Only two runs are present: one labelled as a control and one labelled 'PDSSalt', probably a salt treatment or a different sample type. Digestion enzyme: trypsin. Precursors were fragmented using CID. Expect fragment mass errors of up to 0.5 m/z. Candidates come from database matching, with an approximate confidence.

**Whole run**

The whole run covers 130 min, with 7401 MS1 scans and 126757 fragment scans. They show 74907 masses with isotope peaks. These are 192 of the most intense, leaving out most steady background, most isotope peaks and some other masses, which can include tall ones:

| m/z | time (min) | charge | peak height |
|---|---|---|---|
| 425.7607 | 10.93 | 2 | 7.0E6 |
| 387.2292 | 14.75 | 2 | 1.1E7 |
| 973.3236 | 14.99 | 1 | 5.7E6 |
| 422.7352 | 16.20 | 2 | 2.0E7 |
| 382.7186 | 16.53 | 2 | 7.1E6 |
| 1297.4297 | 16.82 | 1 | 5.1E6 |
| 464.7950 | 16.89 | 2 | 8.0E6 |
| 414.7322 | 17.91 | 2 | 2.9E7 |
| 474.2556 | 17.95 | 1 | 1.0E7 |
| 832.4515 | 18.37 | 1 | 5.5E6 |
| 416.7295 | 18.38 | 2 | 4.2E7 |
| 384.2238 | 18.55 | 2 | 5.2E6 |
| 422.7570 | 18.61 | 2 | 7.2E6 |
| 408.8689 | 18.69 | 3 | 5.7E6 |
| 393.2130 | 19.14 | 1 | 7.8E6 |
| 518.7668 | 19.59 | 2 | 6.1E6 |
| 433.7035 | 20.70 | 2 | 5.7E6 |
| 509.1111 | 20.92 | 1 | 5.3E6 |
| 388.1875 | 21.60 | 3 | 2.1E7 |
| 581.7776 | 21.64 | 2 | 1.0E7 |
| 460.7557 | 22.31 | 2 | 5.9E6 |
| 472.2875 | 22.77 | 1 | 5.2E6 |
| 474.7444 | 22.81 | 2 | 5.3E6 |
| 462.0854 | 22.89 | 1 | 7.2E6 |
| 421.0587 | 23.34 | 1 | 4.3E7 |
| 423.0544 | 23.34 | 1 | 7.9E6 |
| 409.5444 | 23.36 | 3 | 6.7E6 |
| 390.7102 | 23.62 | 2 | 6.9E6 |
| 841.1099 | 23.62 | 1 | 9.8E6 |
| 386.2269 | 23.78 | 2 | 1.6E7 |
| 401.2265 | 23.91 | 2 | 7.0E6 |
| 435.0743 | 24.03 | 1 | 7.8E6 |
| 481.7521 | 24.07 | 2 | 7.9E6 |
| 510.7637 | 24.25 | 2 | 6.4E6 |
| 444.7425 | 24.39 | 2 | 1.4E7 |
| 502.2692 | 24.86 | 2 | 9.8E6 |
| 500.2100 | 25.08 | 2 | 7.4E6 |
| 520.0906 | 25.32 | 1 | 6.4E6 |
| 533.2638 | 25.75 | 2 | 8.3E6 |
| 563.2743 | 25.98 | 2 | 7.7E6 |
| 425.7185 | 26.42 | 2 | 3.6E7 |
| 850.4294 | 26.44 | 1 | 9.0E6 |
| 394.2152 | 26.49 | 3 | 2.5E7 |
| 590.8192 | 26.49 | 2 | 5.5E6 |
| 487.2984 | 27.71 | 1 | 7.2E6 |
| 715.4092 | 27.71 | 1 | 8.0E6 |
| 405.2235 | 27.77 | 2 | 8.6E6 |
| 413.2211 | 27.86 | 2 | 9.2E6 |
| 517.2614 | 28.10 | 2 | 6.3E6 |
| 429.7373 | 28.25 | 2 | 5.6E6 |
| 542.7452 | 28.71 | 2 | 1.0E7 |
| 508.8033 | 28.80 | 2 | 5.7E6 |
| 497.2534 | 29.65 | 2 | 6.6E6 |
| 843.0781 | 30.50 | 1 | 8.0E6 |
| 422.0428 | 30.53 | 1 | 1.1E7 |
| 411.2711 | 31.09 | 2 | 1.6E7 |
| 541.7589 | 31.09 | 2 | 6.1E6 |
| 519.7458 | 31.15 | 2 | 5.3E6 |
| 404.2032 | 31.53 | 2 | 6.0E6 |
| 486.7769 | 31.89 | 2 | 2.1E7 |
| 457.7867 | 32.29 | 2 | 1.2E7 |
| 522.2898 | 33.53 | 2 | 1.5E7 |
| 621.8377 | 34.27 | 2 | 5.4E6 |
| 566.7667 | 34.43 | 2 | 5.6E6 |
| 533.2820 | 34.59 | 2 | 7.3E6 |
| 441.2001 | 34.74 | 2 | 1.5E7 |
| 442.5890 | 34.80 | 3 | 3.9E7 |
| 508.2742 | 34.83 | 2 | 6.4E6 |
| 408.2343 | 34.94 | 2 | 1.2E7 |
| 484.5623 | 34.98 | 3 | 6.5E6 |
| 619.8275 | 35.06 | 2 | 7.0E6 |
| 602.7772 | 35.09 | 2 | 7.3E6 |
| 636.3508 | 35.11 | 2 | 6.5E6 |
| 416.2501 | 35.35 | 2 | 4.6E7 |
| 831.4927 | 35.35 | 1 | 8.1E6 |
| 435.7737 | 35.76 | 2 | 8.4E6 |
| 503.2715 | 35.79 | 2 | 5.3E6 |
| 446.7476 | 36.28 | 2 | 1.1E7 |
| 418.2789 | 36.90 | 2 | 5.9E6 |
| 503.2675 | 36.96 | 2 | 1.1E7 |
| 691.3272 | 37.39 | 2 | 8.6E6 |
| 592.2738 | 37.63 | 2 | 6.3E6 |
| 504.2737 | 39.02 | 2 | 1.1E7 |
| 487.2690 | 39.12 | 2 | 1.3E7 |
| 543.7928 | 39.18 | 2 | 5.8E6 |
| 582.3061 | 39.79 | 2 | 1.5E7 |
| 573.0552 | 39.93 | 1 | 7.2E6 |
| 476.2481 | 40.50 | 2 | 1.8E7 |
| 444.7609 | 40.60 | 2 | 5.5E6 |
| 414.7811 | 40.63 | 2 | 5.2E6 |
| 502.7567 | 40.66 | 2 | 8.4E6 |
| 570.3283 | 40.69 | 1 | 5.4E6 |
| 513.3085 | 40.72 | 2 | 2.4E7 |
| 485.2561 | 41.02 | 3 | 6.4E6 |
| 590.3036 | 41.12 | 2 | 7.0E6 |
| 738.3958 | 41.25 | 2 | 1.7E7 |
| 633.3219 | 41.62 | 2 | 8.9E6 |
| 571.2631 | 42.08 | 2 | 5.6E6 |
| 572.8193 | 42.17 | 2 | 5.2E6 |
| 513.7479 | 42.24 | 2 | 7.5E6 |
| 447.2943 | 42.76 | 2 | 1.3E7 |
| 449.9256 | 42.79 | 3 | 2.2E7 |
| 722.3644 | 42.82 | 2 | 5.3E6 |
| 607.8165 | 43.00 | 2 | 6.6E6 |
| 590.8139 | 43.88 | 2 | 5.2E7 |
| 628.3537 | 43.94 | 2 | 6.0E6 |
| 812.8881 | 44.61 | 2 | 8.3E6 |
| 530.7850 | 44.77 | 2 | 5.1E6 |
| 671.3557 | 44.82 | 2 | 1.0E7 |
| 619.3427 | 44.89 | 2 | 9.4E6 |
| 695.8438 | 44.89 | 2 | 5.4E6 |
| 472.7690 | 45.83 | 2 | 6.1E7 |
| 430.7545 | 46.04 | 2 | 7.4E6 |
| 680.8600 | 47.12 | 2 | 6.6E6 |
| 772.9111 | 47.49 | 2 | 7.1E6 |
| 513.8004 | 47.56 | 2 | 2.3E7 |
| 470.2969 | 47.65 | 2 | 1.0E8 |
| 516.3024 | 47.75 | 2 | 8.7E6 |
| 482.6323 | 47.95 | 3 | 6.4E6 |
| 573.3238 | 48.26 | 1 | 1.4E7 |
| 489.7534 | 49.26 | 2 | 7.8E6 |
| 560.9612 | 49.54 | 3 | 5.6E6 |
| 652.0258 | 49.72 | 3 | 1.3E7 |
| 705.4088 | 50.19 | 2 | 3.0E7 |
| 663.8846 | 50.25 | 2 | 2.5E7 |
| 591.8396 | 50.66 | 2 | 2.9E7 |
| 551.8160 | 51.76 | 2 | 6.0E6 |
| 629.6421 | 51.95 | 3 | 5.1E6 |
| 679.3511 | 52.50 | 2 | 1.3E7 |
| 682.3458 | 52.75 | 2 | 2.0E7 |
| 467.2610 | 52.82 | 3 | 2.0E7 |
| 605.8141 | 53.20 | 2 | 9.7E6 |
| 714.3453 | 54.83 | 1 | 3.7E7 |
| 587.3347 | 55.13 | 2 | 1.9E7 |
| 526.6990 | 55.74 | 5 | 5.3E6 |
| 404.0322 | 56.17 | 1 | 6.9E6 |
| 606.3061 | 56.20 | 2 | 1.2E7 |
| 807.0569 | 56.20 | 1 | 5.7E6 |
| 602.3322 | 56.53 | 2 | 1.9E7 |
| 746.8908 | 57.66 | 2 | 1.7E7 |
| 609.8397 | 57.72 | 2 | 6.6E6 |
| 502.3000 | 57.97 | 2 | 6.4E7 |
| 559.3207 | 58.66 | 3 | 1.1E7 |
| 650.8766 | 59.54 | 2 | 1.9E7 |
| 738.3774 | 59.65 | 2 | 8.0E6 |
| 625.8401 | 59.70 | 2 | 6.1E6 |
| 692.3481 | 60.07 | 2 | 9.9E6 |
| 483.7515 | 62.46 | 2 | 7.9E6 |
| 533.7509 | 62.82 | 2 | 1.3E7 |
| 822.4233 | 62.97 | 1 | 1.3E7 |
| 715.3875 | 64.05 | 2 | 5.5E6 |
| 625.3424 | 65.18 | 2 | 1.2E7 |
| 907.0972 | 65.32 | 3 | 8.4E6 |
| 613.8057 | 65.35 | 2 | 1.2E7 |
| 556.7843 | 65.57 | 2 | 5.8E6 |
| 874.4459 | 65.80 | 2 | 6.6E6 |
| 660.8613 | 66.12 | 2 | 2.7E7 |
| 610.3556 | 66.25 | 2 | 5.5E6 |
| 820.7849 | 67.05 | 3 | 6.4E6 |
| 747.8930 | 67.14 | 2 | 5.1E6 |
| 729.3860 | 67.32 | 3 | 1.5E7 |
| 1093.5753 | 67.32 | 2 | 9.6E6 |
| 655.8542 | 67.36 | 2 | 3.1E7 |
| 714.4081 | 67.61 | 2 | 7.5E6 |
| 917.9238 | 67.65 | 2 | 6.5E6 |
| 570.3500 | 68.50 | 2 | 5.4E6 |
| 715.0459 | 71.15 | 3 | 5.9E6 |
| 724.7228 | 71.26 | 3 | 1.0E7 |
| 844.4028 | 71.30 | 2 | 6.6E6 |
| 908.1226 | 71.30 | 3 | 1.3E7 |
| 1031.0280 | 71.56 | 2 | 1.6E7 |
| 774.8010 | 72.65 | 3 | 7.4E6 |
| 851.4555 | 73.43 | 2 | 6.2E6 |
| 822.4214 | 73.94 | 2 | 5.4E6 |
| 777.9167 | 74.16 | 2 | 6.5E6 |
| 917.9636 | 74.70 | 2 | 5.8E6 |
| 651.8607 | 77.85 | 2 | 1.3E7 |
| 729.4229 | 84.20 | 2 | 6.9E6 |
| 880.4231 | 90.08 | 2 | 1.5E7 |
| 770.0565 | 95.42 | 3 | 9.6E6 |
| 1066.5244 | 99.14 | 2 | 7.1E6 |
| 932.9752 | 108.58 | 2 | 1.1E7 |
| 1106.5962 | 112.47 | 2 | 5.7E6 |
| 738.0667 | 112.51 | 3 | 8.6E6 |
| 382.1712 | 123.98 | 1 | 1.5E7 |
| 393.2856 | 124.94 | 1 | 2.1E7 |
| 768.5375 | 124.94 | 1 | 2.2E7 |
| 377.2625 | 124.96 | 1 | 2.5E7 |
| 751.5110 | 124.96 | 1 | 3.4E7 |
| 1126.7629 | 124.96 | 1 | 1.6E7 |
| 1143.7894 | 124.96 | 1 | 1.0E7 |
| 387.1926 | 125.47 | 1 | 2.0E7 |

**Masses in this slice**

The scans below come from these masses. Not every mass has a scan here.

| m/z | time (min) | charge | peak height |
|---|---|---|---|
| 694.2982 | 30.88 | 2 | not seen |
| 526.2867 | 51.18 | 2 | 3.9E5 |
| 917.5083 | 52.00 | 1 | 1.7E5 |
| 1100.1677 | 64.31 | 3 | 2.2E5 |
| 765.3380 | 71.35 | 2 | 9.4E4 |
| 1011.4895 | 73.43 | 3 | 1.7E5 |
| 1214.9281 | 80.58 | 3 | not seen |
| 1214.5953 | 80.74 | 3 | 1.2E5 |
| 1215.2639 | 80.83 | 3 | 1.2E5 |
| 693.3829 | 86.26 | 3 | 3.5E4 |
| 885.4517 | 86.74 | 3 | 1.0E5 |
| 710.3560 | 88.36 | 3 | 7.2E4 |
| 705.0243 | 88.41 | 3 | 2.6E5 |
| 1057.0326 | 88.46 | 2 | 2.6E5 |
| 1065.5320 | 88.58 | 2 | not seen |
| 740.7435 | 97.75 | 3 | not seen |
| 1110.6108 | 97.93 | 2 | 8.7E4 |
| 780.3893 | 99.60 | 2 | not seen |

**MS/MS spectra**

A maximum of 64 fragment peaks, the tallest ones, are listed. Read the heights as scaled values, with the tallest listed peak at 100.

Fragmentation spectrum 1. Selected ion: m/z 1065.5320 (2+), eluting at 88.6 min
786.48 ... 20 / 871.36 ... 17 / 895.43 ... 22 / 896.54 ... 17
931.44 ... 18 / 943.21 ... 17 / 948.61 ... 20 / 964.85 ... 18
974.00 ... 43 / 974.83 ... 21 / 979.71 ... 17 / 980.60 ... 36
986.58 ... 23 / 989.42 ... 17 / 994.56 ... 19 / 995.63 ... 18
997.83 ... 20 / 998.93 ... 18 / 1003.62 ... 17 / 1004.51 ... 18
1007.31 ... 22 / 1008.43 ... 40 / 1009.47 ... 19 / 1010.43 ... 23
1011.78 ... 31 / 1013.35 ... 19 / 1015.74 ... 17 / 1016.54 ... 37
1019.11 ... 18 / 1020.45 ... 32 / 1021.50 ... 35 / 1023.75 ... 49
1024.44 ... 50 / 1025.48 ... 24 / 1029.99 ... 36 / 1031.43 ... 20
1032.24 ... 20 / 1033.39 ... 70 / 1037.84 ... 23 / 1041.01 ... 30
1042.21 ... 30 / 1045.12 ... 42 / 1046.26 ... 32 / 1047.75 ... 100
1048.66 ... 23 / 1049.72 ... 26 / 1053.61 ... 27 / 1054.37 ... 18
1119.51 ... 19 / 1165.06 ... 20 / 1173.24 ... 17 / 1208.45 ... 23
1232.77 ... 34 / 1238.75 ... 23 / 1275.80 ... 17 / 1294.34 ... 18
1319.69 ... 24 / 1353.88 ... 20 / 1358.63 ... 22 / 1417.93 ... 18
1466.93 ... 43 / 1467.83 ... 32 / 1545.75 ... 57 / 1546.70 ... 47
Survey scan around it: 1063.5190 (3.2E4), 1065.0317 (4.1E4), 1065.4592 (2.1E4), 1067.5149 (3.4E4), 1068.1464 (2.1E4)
Ion assignments: 1020.45 = y8, 1119.51 = y9 +V, 1232.77 = y10 +I, 1319.69 = y11 +S, 1545.75 = y13 +PE, 1015.74 = y18(2+), 1010.43 = b10, 1546.70 = y13 iso1
Shortlist:
- VAVEGQPESIVQDIENM(+15.99)VR at M+1 60%

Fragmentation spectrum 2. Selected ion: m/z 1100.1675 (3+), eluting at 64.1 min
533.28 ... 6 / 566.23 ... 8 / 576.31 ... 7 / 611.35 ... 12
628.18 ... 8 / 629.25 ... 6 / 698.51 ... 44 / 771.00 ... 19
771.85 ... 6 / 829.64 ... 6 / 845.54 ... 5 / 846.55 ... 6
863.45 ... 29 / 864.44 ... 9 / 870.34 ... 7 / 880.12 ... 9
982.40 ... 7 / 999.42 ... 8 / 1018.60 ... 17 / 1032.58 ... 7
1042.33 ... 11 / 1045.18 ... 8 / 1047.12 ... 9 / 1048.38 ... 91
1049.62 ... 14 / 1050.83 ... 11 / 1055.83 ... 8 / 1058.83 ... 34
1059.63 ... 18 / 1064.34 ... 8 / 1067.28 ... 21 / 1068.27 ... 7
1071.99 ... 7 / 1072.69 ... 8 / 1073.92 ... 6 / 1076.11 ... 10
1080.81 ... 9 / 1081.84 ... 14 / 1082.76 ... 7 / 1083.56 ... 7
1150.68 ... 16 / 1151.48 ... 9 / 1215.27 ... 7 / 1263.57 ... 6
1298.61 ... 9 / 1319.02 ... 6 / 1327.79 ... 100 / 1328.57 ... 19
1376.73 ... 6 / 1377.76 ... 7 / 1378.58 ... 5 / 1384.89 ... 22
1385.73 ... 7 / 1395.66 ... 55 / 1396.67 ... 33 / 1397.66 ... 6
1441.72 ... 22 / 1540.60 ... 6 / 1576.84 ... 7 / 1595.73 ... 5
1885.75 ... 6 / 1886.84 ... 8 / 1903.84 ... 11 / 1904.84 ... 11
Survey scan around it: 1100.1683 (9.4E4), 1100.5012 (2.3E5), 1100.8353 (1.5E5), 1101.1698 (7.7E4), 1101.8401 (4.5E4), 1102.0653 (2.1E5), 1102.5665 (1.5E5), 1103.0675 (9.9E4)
Ion assignments: 566.23 = y5, 863.45 = y8 +PAE, 576.31 = y10(2+) +C(+57.02)Q, 1298.61 = y11 +F, 1395.66 = y12 +P, 698.51 = y12(2+), 1595.73 = y14 +SL, 880.12 = y15(2+) +Y, 1018.60 = y17(2+) +NY, 1150.68 = y19(2+) +TY, 1215.27 = y20(2+) +E, 1327.79 = y22(2+) +PQ, 1384.89 = y23(2+) +N, 1441.72 = y24(2+) +N, 1048.38 = y26(3+) +PY, 1067.28 = y27(3+) +G, 870.34 = b8, 999.42 = b9 +E, 1263.57 = b11 +TY, 1540.60 = b13 +NY, 771.00 = b13(2+), 1903.84 = b16 +YSL, 1576.84 = b27(2+), 845.54 = y8-H2O, 846.55 = y8-NH3, 628.18 = b6-NH3, 982.40 = b9-NH3, 1885.75 = b16-H2O, 1886.84 = b16-NH3, 864.44 = y8 iso1, 1396.67 = y12 iso1, 1904.84 = b16 iso1
Shortlist:
- VGPYNNPQETYNYYSLPFC(+57.02)QPAENPAHK 99%

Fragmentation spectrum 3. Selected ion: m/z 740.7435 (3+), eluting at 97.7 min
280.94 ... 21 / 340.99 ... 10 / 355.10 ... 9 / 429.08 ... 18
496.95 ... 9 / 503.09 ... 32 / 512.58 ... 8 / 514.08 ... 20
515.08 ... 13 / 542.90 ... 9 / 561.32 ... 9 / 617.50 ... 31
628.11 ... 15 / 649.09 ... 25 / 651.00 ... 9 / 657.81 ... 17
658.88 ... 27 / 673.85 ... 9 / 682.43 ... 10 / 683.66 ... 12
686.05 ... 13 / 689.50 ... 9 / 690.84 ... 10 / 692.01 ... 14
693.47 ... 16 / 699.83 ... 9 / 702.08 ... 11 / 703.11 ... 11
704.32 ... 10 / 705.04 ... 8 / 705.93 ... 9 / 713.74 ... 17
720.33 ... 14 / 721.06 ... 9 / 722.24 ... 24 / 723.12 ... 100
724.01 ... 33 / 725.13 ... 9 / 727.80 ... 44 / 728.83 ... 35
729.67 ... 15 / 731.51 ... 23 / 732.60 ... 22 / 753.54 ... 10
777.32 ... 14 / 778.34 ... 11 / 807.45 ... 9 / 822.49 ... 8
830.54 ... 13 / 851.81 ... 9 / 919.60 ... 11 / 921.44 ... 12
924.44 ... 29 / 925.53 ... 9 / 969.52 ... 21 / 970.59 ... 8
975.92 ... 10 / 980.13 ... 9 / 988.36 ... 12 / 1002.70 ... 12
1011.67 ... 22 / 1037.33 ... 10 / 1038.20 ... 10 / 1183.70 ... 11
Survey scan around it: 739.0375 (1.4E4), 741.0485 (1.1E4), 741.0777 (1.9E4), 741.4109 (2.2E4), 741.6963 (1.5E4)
Ion assignments: 561.32 = y5, 777.32 = y7 +DT, 924.44 = y8 +F, 617.50 = y11(2+) +PVL, 690.84 = y12(2+) +F, 919.60 = y17(2+), 975.92 = y18(2+) +L, 1011.67 = y19(2+) +A, 682.43 = b7, 753.54 = b8 +A, 542.90 = b11(2+) +SFP, 1183.70 = b12 +V, 649.09 = b13(2+) +L, 830.54 = b16(2+) +FDT, 980.13 = b19(2+) +SLV, 822.49 = b9-H2O, 925.53 = y8 iso1
Shortlist:
- VVALLDAASFPVLFDTSLVDK 99%

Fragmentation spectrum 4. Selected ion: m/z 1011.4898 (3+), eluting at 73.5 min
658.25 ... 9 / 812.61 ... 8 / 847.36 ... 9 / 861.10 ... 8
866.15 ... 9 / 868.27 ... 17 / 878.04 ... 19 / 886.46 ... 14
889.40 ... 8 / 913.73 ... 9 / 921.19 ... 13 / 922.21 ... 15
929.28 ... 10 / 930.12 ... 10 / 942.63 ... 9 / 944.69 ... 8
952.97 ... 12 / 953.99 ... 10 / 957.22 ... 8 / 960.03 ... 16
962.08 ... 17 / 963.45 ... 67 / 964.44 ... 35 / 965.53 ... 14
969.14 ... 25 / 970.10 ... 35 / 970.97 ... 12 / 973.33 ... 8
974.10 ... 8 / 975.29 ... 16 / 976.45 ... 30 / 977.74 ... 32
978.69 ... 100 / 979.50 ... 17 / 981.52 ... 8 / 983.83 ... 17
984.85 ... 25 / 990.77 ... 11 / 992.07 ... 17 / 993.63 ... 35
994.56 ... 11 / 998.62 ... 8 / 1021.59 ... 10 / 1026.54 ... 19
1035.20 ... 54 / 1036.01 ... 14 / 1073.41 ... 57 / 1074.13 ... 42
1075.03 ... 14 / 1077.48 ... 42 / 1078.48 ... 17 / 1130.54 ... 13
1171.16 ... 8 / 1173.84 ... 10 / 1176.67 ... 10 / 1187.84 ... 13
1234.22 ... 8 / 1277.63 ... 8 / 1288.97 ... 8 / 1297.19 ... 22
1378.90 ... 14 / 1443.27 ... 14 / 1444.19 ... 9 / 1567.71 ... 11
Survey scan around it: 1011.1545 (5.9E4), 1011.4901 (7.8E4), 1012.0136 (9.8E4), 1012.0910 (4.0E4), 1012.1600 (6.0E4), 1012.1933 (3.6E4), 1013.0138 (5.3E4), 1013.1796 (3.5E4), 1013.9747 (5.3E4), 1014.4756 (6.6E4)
Ion assignments: 963.45 = y8, 1077.48 = y9 +N, 1277.63 = y11 +SL, 889.40 = y16(2+), 952.97 = y17(2+) +Q, 878.04 = b16(2+), 977.74 = b18(2+) +SL, 1035.20 = b19(2+) +N, 1176.67 = b22(2+) +PGE, 1297.19 = b24(2+) +QI, 1378.90 = b25(2+) +Y, 1443.27 = b26(2+) +E, 847.36 = b8-H2O, 969.14 = b18-H2O(2+), 964.44 = y8 iso1, 1078.48 = y9 iso1
Shortlist:
- SSHLPLTEFDQALDAESLNPGEQIYEK at M+1 90%

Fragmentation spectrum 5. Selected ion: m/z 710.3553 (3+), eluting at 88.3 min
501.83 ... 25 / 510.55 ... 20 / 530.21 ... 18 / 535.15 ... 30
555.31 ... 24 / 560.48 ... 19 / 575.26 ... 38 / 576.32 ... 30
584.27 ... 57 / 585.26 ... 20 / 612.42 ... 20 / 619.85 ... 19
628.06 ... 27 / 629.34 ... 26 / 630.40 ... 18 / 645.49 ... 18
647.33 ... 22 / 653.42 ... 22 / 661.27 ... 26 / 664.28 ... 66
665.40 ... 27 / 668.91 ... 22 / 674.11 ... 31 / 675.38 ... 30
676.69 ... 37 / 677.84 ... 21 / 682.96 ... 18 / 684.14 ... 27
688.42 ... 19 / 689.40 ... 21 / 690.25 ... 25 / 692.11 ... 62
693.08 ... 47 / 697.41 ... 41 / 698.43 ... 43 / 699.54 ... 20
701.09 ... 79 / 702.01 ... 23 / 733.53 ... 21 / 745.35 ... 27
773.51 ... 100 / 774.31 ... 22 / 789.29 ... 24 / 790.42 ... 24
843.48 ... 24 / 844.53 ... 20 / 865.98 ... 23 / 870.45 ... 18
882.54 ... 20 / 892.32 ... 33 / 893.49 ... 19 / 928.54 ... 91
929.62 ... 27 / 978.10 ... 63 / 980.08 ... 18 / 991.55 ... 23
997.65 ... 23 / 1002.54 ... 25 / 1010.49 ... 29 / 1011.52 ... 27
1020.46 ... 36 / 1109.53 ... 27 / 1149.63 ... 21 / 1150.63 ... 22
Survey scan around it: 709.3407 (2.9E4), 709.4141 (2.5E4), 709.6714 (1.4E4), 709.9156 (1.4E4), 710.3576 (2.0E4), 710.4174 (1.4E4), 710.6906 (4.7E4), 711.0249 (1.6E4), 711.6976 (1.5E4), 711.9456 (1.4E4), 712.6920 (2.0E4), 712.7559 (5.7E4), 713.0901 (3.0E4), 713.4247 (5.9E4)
Ion assignments: 535.15 = y4, 664.28 = y5 +E, 892.32 = y7 +DI, 1020.46 = y8 +Q, 560.48 = y9(2+) +V, 773.51 = y13(2+), 865.98 = y15(2+) +GQ, 980.08 = y17(2+) +VE, 584.27 = b6, 1010.49 = b10, 1109.53 = b11 +V, 555.31 = b11(2+), 676.69 = b13(2+) +QD, 733.53 = b14(2+) +I, 928.54 = b17(2+) +ENM(+15.99), 978.10 = b18(2+) +V, 585.26 = b6 iso1, 665.40 = y5 iso1, 893.49 = y7 iso1
Shortlist:
- VAVEGQPESIVQDIENM(+15.99)VR 90%

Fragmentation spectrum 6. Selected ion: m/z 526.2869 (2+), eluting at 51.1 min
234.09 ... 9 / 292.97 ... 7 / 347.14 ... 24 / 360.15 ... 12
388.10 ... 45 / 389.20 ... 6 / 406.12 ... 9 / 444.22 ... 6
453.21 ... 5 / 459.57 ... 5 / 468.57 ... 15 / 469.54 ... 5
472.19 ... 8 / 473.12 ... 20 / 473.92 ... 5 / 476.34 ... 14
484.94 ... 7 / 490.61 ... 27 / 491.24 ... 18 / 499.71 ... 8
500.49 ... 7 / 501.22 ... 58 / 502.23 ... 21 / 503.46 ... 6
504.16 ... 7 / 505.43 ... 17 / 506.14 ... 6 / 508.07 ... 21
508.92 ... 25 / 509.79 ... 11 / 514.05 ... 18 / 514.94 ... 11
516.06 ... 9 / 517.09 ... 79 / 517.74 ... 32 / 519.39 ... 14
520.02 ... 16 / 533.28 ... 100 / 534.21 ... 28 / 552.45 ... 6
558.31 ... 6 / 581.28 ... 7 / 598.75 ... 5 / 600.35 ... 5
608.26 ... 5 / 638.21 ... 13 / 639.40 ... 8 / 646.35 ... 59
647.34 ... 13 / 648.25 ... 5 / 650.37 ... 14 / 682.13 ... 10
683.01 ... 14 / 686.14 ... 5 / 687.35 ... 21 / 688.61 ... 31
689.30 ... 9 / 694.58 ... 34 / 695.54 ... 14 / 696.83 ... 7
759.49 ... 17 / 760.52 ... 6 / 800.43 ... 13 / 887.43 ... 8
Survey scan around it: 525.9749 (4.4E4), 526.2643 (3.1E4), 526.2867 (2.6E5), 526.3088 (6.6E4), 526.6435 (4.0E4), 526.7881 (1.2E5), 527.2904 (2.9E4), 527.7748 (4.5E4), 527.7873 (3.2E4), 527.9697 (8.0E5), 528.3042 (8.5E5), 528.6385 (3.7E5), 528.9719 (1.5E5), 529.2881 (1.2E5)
Ion assignments: 234.09 = y2 +SK, 347.14 = y3 +L, 476.34 = y4 +E, 533.28 = y5 +G, 646.35 = y6 +L, 759.49 = y7 +I, 292.97 = b2 +EY, 406.12 = b3 +I, 519.39 = b4 +L, 388.10 = b3-H2O, 501.22 = b4-H2O, 558.31 = b5-H2O, 687.35 = b6-H2O, 800.43 = b7-H2O, 887.43 = b8-H2O, 517.09 = parent-H2O(2+), 389.20 = b3-H2O iso1, 502.23 = b4-H2O iso1, 534.21 = y5 iso1, 647.34 = y6 iso1, 760.52 = y7 iso1
Shortlist:
- EYILGELSK 99%

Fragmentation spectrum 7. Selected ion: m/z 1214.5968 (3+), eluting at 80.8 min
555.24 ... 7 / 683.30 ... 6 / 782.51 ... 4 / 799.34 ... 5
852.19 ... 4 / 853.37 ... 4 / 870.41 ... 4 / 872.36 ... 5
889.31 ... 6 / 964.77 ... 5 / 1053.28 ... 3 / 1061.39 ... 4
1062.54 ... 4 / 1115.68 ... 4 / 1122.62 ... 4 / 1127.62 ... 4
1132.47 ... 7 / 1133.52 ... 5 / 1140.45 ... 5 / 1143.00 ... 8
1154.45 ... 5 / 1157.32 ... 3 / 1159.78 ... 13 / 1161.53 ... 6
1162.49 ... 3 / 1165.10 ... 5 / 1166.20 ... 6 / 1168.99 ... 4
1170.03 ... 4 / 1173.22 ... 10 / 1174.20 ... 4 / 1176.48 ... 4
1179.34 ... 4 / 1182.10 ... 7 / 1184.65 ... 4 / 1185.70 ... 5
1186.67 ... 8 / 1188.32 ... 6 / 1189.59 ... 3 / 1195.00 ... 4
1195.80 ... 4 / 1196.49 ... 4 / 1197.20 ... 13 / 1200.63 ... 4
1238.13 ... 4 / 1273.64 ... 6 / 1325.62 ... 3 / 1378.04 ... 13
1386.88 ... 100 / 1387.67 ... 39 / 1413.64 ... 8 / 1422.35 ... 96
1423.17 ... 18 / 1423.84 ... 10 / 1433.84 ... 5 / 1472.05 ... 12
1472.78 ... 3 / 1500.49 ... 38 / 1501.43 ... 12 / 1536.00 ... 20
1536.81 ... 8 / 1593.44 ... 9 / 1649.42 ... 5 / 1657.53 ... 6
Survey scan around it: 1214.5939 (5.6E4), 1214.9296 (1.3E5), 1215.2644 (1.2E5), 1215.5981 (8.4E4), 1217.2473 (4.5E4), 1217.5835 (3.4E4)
Ion assignments: 1061.39 = y10, 1132.47 = y11 +A, 964.77 = y19(2+), 1159.78 = y22(2+) +NYI, 1273.64 = y24(2+) +EV, 1386.88 = y26(2+) +PE, 1422.35 = y27(2+) +A, 1472.05 = y28(2+) +V, 1500.49 = y29(2+) +G, 1536.00 = y30(2+) +A, 1593.44 = y31(2+) +D, 1657.53 = y32(2+) +Q, 799.34 = b8, 870.41 = b9 +A, 555.24 = b5-NH3, 683.30 = b7-NH3, 853.37 = b9-NH3, 1378.04 = y26-H2O(2+) or y26-NH3(2+), 1133.52 = y11 iso1
Shortlist:
- QSLQDAGVAPEEVNYINAHATSTLAGDLAEMNAIK 90%

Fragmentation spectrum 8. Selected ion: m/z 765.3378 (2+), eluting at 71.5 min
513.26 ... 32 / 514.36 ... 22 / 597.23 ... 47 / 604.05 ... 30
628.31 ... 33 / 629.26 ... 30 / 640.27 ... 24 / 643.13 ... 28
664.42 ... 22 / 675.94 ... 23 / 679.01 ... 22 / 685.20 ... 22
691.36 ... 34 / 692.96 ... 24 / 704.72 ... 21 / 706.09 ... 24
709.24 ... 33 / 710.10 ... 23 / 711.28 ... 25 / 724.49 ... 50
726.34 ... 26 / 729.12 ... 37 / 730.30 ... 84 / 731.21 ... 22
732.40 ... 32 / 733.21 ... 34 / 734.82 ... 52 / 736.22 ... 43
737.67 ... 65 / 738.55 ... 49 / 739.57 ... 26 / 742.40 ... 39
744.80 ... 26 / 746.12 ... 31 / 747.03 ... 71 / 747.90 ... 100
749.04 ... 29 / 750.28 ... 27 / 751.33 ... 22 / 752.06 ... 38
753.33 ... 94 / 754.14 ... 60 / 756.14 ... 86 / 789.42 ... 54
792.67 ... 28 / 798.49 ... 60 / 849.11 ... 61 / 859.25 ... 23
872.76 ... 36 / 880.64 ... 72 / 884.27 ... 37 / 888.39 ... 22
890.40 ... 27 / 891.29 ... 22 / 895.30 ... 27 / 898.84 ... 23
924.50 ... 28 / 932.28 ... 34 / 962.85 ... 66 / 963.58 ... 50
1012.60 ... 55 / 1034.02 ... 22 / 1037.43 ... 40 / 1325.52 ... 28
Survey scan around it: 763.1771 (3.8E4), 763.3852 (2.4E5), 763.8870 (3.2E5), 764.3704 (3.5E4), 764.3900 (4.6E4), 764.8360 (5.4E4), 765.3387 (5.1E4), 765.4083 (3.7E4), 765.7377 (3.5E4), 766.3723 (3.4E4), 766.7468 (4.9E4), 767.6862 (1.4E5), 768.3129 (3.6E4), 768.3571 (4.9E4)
Ion assignments: 513.26 = y5, 628.31 = y6 +D, 890.40 = y8 +MM, 1037.43 = y9 +F, 1325.52 = b11, 756.14 = parent-H2O(2+)
Shortlist:
- EAMC(+57.02)FMMDPLVGK at M+1 75%

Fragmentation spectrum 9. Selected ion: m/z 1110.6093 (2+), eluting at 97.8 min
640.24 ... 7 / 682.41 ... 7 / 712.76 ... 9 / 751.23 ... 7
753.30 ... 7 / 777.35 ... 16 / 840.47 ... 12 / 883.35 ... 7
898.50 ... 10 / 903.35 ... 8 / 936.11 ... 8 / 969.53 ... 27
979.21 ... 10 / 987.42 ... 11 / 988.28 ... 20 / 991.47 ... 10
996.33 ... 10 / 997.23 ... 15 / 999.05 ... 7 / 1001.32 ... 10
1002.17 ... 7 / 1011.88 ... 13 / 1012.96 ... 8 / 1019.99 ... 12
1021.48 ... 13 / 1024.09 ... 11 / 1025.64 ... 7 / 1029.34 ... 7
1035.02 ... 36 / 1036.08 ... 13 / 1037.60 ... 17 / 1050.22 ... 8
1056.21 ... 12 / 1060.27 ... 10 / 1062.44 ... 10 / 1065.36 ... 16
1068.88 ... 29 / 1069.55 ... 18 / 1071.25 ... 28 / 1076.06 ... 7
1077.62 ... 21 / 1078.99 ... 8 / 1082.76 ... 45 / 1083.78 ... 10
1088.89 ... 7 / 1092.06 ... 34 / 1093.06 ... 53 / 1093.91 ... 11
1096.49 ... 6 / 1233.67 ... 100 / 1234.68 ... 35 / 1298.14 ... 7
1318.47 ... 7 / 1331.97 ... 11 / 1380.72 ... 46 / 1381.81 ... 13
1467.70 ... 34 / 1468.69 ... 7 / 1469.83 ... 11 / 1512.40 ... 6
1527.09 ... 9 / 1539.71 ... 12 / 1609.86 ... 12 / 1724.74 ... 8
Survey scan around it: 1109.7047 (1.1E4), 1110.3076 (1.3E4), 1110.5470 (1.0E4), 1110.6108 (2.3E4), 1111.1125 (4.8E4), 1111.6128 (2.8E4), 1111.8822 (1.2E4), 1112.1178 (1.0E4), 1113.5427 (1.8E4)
Same neutral mass as scan 3, at another charge and at about the same time. Recurring here: scan 3's b7, b8 and y7.
Ion assignments: 777.35 = y7, 1037.60 = y9 +LF, 1233.67 = y11 +PV, 1380.72 = y12 +F, 1467.70 = y13 +S, 1609.86 = y15 +AA, 1724.74 = y16 +D, 682.41 = b7, 753.30 = b8 +A, 840.47 = b9 +S, 987.42 = b10 +F, 969.53 = b10-H2O, 1234.68 = y11 iso1, 1381.81 = y12 iso1, 1468.69 = y13 iso1
Shortlist:
- VVALLDAASFPVLFDTSLVDK 90%

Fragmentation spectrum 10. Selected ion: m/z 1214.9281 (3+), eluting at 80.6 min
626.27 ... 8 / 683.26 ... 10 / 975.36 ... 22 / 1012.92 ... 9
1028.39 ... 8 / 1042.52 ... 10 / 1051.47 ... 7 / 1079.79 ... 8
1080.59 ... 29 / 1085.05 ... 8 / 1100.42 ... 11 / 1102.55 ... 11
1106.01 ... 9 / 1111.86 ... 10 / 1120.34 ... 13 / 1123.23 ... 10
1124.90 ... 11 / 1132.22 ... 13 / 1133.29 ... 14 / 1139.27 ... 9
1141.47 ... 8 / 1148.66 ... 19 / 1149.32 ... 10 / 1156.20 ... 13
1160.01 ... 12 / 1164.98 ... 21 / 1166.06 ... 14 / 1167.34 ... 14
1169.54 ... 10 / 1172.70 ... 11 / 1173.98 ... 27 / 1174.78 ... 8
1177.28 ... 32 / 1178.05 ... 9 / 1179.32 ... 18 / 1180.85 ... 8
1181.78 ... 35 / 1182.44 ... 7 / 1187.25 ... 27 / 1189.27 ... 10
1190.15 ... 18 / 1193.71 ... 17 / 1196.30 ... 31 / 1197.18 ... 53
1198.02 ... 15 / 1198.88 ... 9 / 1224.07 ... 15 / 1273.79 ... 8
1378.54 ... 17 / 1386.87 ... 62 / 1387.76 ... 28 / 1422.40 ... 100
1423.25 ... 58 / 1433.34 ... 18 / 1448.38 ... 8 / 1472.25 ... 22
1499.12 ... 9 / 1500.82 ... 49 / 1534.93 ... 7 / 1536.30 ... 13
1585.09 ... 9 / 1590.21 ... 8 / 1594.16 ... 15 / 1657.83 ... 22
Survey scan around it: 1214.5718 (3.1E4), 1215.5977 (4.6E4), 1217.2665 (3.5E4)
Ion assignments: 1534.93 = y15, 1102.55 = y21(2+), 1160.01 = y22(2+) +N(+0.98), 1386.87 = y26(2+), 1422.40 = y27(2+) +A, 1472.25 = y28(2+) +V, 1500.82 = y29(2+) +G, 1536.30 = y30(2+) +A, 1594.16 = y31(2+) +D, 1657.83 = y32(2+) +Q, 1149.32 = b22(2+), 626.27 = b6-NH3, 683.26 = b7-NH3, 1106.01 = b21(2+) or y32(3+)
Shortlist:
- QSLQDAGVAPEEVN(+0.98)YINAHATSTLAGDLAEMNAIK 50%
- QSLQDAGVAPEEVNYIN(+0.98)AHATSTLAGDLAEMNAIK 15%
- QSLQDAGVAPEEVNYINAHATSTLAGDLAEMN(+0.98)AIK 10%

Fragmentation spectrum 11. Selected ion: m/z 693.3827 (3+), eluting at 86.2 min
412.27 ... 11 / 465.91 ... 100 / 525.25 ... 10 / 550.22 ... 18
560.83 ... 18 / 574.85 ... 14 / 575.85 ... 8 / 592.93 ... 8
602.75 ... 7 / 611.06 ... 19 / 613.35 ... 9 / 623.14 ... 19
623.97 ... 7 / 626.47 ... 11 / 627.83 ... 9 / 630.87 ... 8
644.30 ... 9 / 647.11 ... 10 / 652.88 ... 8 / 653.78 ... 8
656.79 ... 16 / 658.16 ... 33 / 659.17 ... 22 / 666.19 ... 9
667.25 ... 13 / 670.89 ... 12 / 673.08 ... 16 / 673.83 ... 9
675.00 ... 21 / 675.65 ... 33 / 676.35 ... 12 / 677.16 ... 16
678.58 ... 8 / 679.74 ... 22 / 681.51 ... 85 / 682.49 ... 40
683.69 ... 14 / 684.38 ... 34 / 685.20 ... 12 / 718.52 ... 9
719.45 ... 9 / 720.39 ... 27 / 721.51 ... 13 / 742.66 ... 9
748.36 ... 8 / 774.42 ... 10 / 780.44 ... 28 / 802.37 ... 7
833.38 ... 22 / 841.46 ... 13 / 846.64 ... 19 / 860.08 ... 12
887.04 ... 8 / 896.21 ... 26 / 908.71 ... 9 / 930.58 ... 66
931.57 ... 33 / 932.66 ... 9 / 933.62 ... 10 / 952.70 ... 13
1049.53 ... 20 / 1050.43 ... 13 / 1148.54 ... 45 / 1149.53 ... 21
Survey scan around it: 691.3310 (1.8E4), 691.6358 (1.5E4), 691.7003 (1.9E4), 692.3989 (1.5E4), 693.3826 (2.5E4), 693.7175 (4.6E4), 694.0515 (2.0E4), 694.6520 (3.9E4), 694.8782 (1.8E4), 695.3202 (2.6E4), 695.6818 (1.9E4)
Ion assignments: 550.22 = y4, 720.39 = y6 +GL, 833.38 = y7 +L, 930.58 = y8 +P, 465.91 = y8(2+), 652.88 = y11(2+) +C(+57.02)DV, 933.62 = y16(2+), 774.42 = b7, 1049.53 = b9 +C(+57.02)D, 525.25 = b9(2+), 1148.54 = b10 +V, 574.85 = b10(2+), 679.74 = b12(2+) +PL, 896.21 = b16(2+), 952.70 = b17(2+) +I, 846.64 = b15(2+) or y14-H2O(2+), 721.51 = y6 iso1, 931.57 = y8 iso1, 1050.43 = b9 iso1, 1149.53 = b10 iso1
Shortlist:
- VIVGELYC(+57.02)DVPLGLYVIR 90%

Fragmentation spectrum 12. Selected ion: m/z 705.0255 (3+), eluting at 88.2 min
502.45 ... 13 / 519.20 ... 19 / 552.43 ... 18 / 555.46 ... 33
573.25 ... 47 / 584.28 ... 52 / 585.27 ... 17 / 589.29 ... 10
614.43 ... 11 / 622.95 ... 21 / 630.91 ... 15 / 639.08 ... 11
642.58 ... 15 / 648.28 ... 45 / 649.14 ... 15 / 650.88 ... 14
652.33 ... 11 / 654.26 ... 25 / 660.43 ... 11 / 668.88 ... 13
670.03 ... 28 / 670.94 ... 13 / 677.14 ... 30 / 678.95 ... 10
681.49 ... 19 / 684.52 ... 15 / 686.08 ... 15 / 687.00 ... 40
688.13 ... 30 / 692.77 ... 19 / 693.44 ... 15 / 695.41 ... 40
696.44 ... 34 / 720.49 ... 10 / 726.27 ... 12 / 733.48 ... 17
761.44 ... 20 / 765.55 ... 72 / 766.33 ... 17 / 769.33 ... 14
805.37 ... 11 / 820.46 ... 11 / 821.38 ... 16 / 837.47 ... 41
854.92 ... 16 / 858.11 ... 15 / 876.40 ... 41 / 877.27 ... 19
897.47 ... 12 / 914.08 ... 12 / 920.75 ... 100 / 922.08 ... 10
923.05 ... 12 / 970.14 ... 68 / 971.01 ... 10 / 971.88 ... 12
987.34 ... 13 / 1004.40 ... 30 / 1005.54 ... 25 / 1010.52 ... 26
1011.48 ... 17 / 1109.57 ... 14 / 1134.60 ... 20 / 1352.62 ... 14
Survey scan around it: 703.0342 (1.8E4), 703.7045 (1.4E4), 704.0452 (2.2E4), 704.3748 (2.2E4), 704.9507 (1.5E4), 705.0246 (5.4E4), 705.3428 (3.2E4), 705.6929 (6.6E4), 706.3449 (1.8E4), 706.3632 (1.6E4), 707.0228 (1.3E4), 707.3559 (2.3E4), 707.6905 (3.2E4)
Compared with scan 5, this peptide measures about 15.99 Da lighter. Shared peaks include that scan's b6, b10, b11, b11(2+) and b14(2+). Moved by the same mass, divided by the ion's charge: scan 5's b17(2+) to 920.75, b18(2+) to 970.14, y4 to 519.20, y5 to 648.28, y7 to 876.40.
Ion assignments: 519.20 = y4, 648.28 = y5 +E, 761.44 = y6 +I, 876.40 = y7 +D, 1004.40 = y8 +Q, 552.43 = y9(2+) +V, 652.33 = y11(2+) +SI, 765.55 = y13(2+) +PE, 858.11 = y15(2+) +GQ, 971.88 = y17(2+) +VE, 584.28 = b6, 897.47 = b9 +PES, 1010.52 = b10 +I, 1109.57 = b11 +V, 555.46 = b11(2+), 1352.62 = b13 +QD, 733.48 = b14(2+) +I, 854.92 = b16(2+) +EN, 920.75 = b17(2+) +M, 970.14 = b18(2+) +V, 585.27 = b6 iso1, 649.14 = y5 iso1, 877.27 = y7 iso1, 1011.48 = b10 iso1
Shortlist:
- VAVEGQPESIVQDIENMVR 99%

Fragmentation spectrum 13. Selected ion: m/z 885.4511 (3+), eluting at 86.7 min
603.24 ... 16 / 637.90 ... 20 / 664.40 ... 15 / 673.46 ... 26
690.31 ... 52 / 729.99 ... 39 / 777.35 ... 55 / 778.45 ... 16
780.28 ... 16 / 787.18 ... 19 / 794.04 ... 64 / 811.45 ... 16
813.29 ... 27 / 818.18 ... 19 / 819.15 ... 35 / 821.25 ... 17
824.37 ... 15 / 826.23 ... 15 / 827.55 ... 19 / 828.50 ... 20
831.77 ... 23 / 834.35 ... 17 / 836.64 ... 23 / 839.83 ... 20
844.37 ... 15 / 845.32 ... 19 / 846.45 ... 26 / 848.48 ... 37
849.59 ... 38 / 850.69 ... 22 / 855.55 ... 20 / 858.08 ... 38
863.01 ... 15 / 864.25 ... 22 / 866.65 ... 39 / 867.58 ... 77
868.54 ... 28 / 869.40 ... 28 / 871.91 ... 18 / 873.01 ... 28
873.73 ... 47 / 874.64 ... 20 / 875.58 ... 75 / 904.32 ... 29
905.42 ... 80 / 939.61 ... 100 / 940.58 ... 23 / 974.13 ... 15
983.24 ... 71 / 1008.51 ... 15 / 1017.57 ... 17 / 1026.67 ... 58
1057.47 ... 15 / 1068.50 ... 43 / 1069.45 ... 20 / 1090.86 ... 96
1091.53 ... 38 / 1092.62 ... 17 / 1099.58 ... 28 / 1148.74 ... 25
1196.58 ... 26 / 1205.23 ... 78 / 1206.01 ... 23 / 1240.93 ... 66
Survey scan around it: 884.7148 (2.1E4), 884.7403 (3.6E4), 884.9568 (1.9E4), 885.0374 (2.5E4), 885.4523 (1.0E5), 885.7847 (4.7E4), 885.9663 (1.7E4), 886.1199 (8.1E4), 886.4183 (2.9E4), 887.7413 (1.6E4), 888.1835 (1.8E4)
Ion assignments: 603.24 = y5, 690.31 = y6 +S, 777.35 = y7 +S, 848.48 = y8 +A, 905.42 = y9 +G, 1068.50 = y10 +Y, 1196.58 = y11 +Q, 637.90 = b13(2+), 673.46 = b14(2+) +A, 729.99 = b15(2+) +L, 794.04 = b16(2+) +Q, 875.58 = b17(2+) +Y, 939.61 = b19(2+) +GA, 983.24 = b20(2+) +S, 1026.67 = b21(2+) +S, 1090.86 = b22(2+) +E, 1148.74 = b23(2+) +D, 1205.23 = b24(2+) +I, 1240.93 = b25(2+) +A, 974.13 = b20-H2O(2+), 778.45 = y7 iso1, 1069.45 = y10 iso1
Shortlist:
- SPGAGEIIHEAVLALQYGASSEDIAR 99%

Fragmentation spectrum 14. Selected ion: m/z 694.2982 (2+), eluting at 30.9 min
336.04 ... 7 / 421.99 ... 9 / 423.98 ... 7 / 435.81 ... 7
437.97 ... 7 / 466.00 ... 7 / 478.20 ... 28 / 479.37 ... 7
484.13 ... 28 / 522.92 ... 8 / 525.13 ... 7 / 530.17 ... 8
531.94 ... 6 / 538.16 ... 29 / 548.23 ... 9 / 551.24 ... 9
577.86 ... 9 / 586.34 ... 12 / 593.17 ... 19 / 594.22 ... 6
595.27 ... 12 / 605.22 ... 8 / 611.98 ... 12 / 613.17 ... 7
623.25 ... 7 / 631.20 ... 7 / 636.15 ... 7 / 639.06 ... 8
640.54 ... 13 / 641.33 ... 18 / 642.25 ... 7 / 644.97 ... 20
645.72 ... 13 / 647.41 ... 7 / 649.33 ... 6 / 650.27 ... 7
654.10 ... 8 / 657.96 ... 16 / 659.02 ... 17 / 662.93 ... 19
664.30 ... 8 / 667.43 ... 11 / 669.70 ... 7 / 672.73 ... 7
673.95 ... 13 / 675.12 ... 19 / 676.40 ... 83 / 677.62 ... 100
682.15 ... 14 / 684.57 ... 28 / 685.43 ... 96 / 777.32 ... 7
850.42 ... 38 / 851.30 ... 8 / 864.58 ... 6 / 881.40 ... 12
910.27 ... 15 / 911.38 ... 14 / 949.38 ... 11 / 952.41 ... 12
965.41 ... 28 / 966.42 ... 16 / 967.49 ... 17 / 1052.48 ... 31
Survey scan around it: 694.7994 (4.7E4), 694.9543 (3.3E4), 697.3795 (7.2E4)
Ion assignments: 478.20 = y4, 593.17 = y5 +D, 850.42 = y8 +GSL, 965.41 = y9 +D, 1052.48 = y10 +S, 336.04 = b3 +(-17.03)-QSH, 538.16 = b5 +SD, 682.15 = b7 +GS, 910.27 = b9 +LD, 777.32 = b8-H2O, 595.27 = b6 or y11(2+), 685.43 = parent-H2O(2+), 479.37 = y4 iso1, 594.22 = y5 iso1, 851.30 = y8 iso1, 966.42 = y9 iso1
Shortlist:
- (-17.03)-QSHSDGSLDTMAR 99%

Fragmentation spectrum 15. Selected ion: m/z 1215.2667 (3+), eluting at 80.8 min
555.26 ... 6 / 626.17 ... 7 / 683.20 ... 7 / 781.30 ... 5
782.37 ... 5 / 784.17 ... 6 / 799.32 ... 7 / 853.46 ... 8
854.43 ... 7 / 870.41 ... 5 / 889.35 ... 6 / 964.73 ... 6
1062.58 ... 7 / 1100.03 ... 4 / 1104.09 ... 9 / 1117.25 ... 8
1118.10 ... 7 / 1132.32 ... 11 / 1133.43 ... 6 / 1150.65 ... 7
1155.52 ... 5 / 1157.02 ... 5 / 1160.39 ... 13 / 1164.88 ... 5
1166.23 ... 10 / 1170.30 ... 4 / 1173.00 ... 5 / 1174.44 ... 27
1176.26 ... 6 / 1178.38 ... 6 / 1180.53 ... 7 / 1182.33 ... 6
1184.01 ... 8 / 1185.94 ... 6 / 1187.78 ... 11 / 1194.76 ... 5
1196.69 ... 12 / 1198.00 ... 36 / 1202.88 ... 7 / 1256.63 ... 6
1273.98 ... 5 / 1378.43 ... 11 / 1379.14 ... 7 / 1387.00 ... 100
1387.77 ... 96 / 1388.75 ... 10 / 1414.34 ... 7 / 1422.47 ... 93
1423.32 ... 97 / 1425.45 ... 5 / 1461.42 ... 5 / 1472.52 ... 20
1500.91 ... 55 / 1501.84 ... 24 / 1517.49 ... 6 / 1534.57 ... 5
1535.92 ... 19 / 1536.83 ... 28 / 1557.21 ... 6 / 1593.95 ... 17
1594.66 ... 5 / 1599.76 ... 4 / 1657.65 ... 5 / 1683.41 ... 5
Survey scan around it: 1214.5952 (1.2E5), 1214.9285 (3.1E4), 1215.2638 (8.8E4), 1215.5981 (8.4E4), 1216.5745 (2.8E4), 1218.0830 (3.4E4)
Ion assignments: 889.35 = y8, 1132.32 = y11 +AGD, 1160.39 = y22(2+), 1387.00 = y26(2+), 1422.47 = y27(2+) +A, 1472.52 = y28(2+) +V, 1500.91 = y29(2+) +G, 1593.95 = y31(2+) +DA, 799.32 = b8, 870.41 = b9 +A, 1599.76 = b31(2+), 555.26 = b5-NH3, 683.20 = b7-NH3, 781.30 = b8-H2O, 782.37 = b8-NH3, 853.46 = b9-NH3, 1133.43 = y11 iso1
Shortlist:
- QSLQDAGVAPEEVNYIN(+0.98)AHATSTLAGDLAEMNAIK at M+1 30%
- QSLQDAGVAPEEVNYINAHATSTLAGDLAEMN(+0.98)AIK at M+1 30%
- QSLQDAGVAPEEVN(+0.98)YINAHATSTLAGDLAEMNAIK at M+1 25%

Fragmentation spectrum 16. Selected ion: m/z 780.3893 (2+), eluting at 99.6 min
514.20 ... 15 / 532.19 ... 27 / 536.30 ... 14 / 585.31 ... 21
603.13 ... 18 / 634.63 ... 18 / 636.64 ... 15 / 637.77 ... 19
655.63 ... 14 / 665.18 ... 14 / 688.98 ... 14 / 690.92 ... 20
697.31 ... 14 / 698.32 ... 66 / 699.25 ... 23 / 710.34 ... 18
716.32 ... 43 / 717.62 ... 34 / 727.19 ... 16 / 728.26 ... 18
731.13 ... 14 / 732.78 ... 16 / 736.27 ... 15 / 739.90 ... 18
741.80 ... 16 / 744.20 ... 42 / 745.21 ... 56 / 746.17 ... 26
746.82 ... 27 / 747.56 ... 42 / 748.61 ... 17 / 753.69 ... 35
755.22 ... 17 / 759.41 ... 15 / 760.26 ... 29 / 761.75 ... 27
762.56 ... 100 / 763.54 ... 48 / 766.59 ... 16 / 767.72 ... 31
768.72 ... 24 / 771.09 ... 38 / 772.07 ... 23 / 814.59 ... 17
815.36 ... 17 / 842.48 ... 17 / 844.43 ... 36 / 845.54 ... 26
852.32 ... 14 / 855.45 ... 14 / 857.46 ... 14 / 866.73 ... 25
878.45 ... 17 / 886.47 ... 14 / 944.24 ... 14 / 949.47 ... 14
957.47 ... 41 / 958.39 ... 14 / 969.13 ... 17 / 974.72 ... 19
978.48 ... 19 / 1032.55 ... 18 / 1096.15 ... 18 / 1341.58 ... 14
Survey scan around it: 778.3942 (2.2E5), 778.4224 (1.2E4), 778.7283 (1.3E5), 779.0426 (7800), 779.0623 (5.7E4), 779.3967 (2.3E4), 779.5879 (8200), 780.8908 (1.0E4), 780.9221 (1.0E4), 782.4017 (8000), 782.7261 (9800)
Ion assignments: 532.19 = y4, 716.32 = y6 +LA, 815.36 = y7 +V, 886.47 = y8 +A, 957.47 = y9 +A, 745.21 = b7, 844.43 = b8 +V, 514.20 = y4-H2O, 698.32 = y6-H2O, 727.19 = b7-H2O, 728.26 = b7-NH3, 603.13 = b5 or y5, 771.09 = parent-H2O(2+), 699.25 = y6-H2O iso1, 746.17 = b7 iso1, 958.39 = y9 iso1
Shortlist:
- (+42.01)-ANIDM(+15.99)AAVLADLER 90%

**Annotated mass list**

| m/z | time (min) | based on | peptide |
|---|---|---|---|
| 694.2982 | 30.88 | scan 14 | (-17.03)-QSHSDGSLDTMAR |
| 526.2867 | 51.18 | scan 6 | EYILGELSK |
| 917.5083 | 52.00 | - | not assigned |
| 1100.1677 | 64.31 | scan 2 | VGPYNNPQETYNYYSLPFC(+57.02)QPAENPAHK |
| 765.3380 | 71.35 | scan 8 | EAMC(+57.02)FMMDPLVGK at M+1 (uncertain) |
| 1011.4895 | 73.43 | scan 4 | SSHLPLTEFDQALDAESLNPGEQIYEK at M+1 |
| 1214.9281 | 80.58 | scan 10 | QSLQDAGVAPEEVN(+0.98)YINAHATSTLAGDLAEMNAIK (only a guess) |
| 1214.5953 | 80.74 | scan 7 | QSLQDAGVAPEEVNYINAHATSTLAGDLAEMNAIK |
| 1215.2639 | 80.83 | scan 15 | QSLQDAGVAPEEVNYIN(+0.98)AHATSTLAGDLAEMNAIK at M+1 (uncertain) |
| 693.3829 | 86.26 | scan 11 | VIVGELYC(+57.02)DVPLGLYVIR |
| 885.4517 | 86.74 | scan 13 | SPGAGEIIHEAVLALQYGASSEDIAR |
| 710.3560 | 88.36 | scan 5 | VAVEGQPESIVQDIENM(+15.99)VR |
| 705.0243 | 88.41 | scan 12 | VAVEGQPESIVQDIENMVR |
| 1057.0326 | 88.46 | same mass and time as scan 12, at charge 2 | VAVEGQPESIVQDIENMVR |
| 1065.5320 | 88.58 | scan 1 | VAVEGQPESIVQDIENM(+15.99)VR at M+1 (uncertain) |
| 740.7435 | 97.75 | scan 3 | VVALLDAASFPVLFDTSLVDK |
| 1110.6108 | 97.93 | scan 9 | VVALLDAASFPVLFDTSLVDK |
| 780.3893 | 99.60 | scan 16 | (+42.01)-ANIDM(+15.99)AAVLADLER |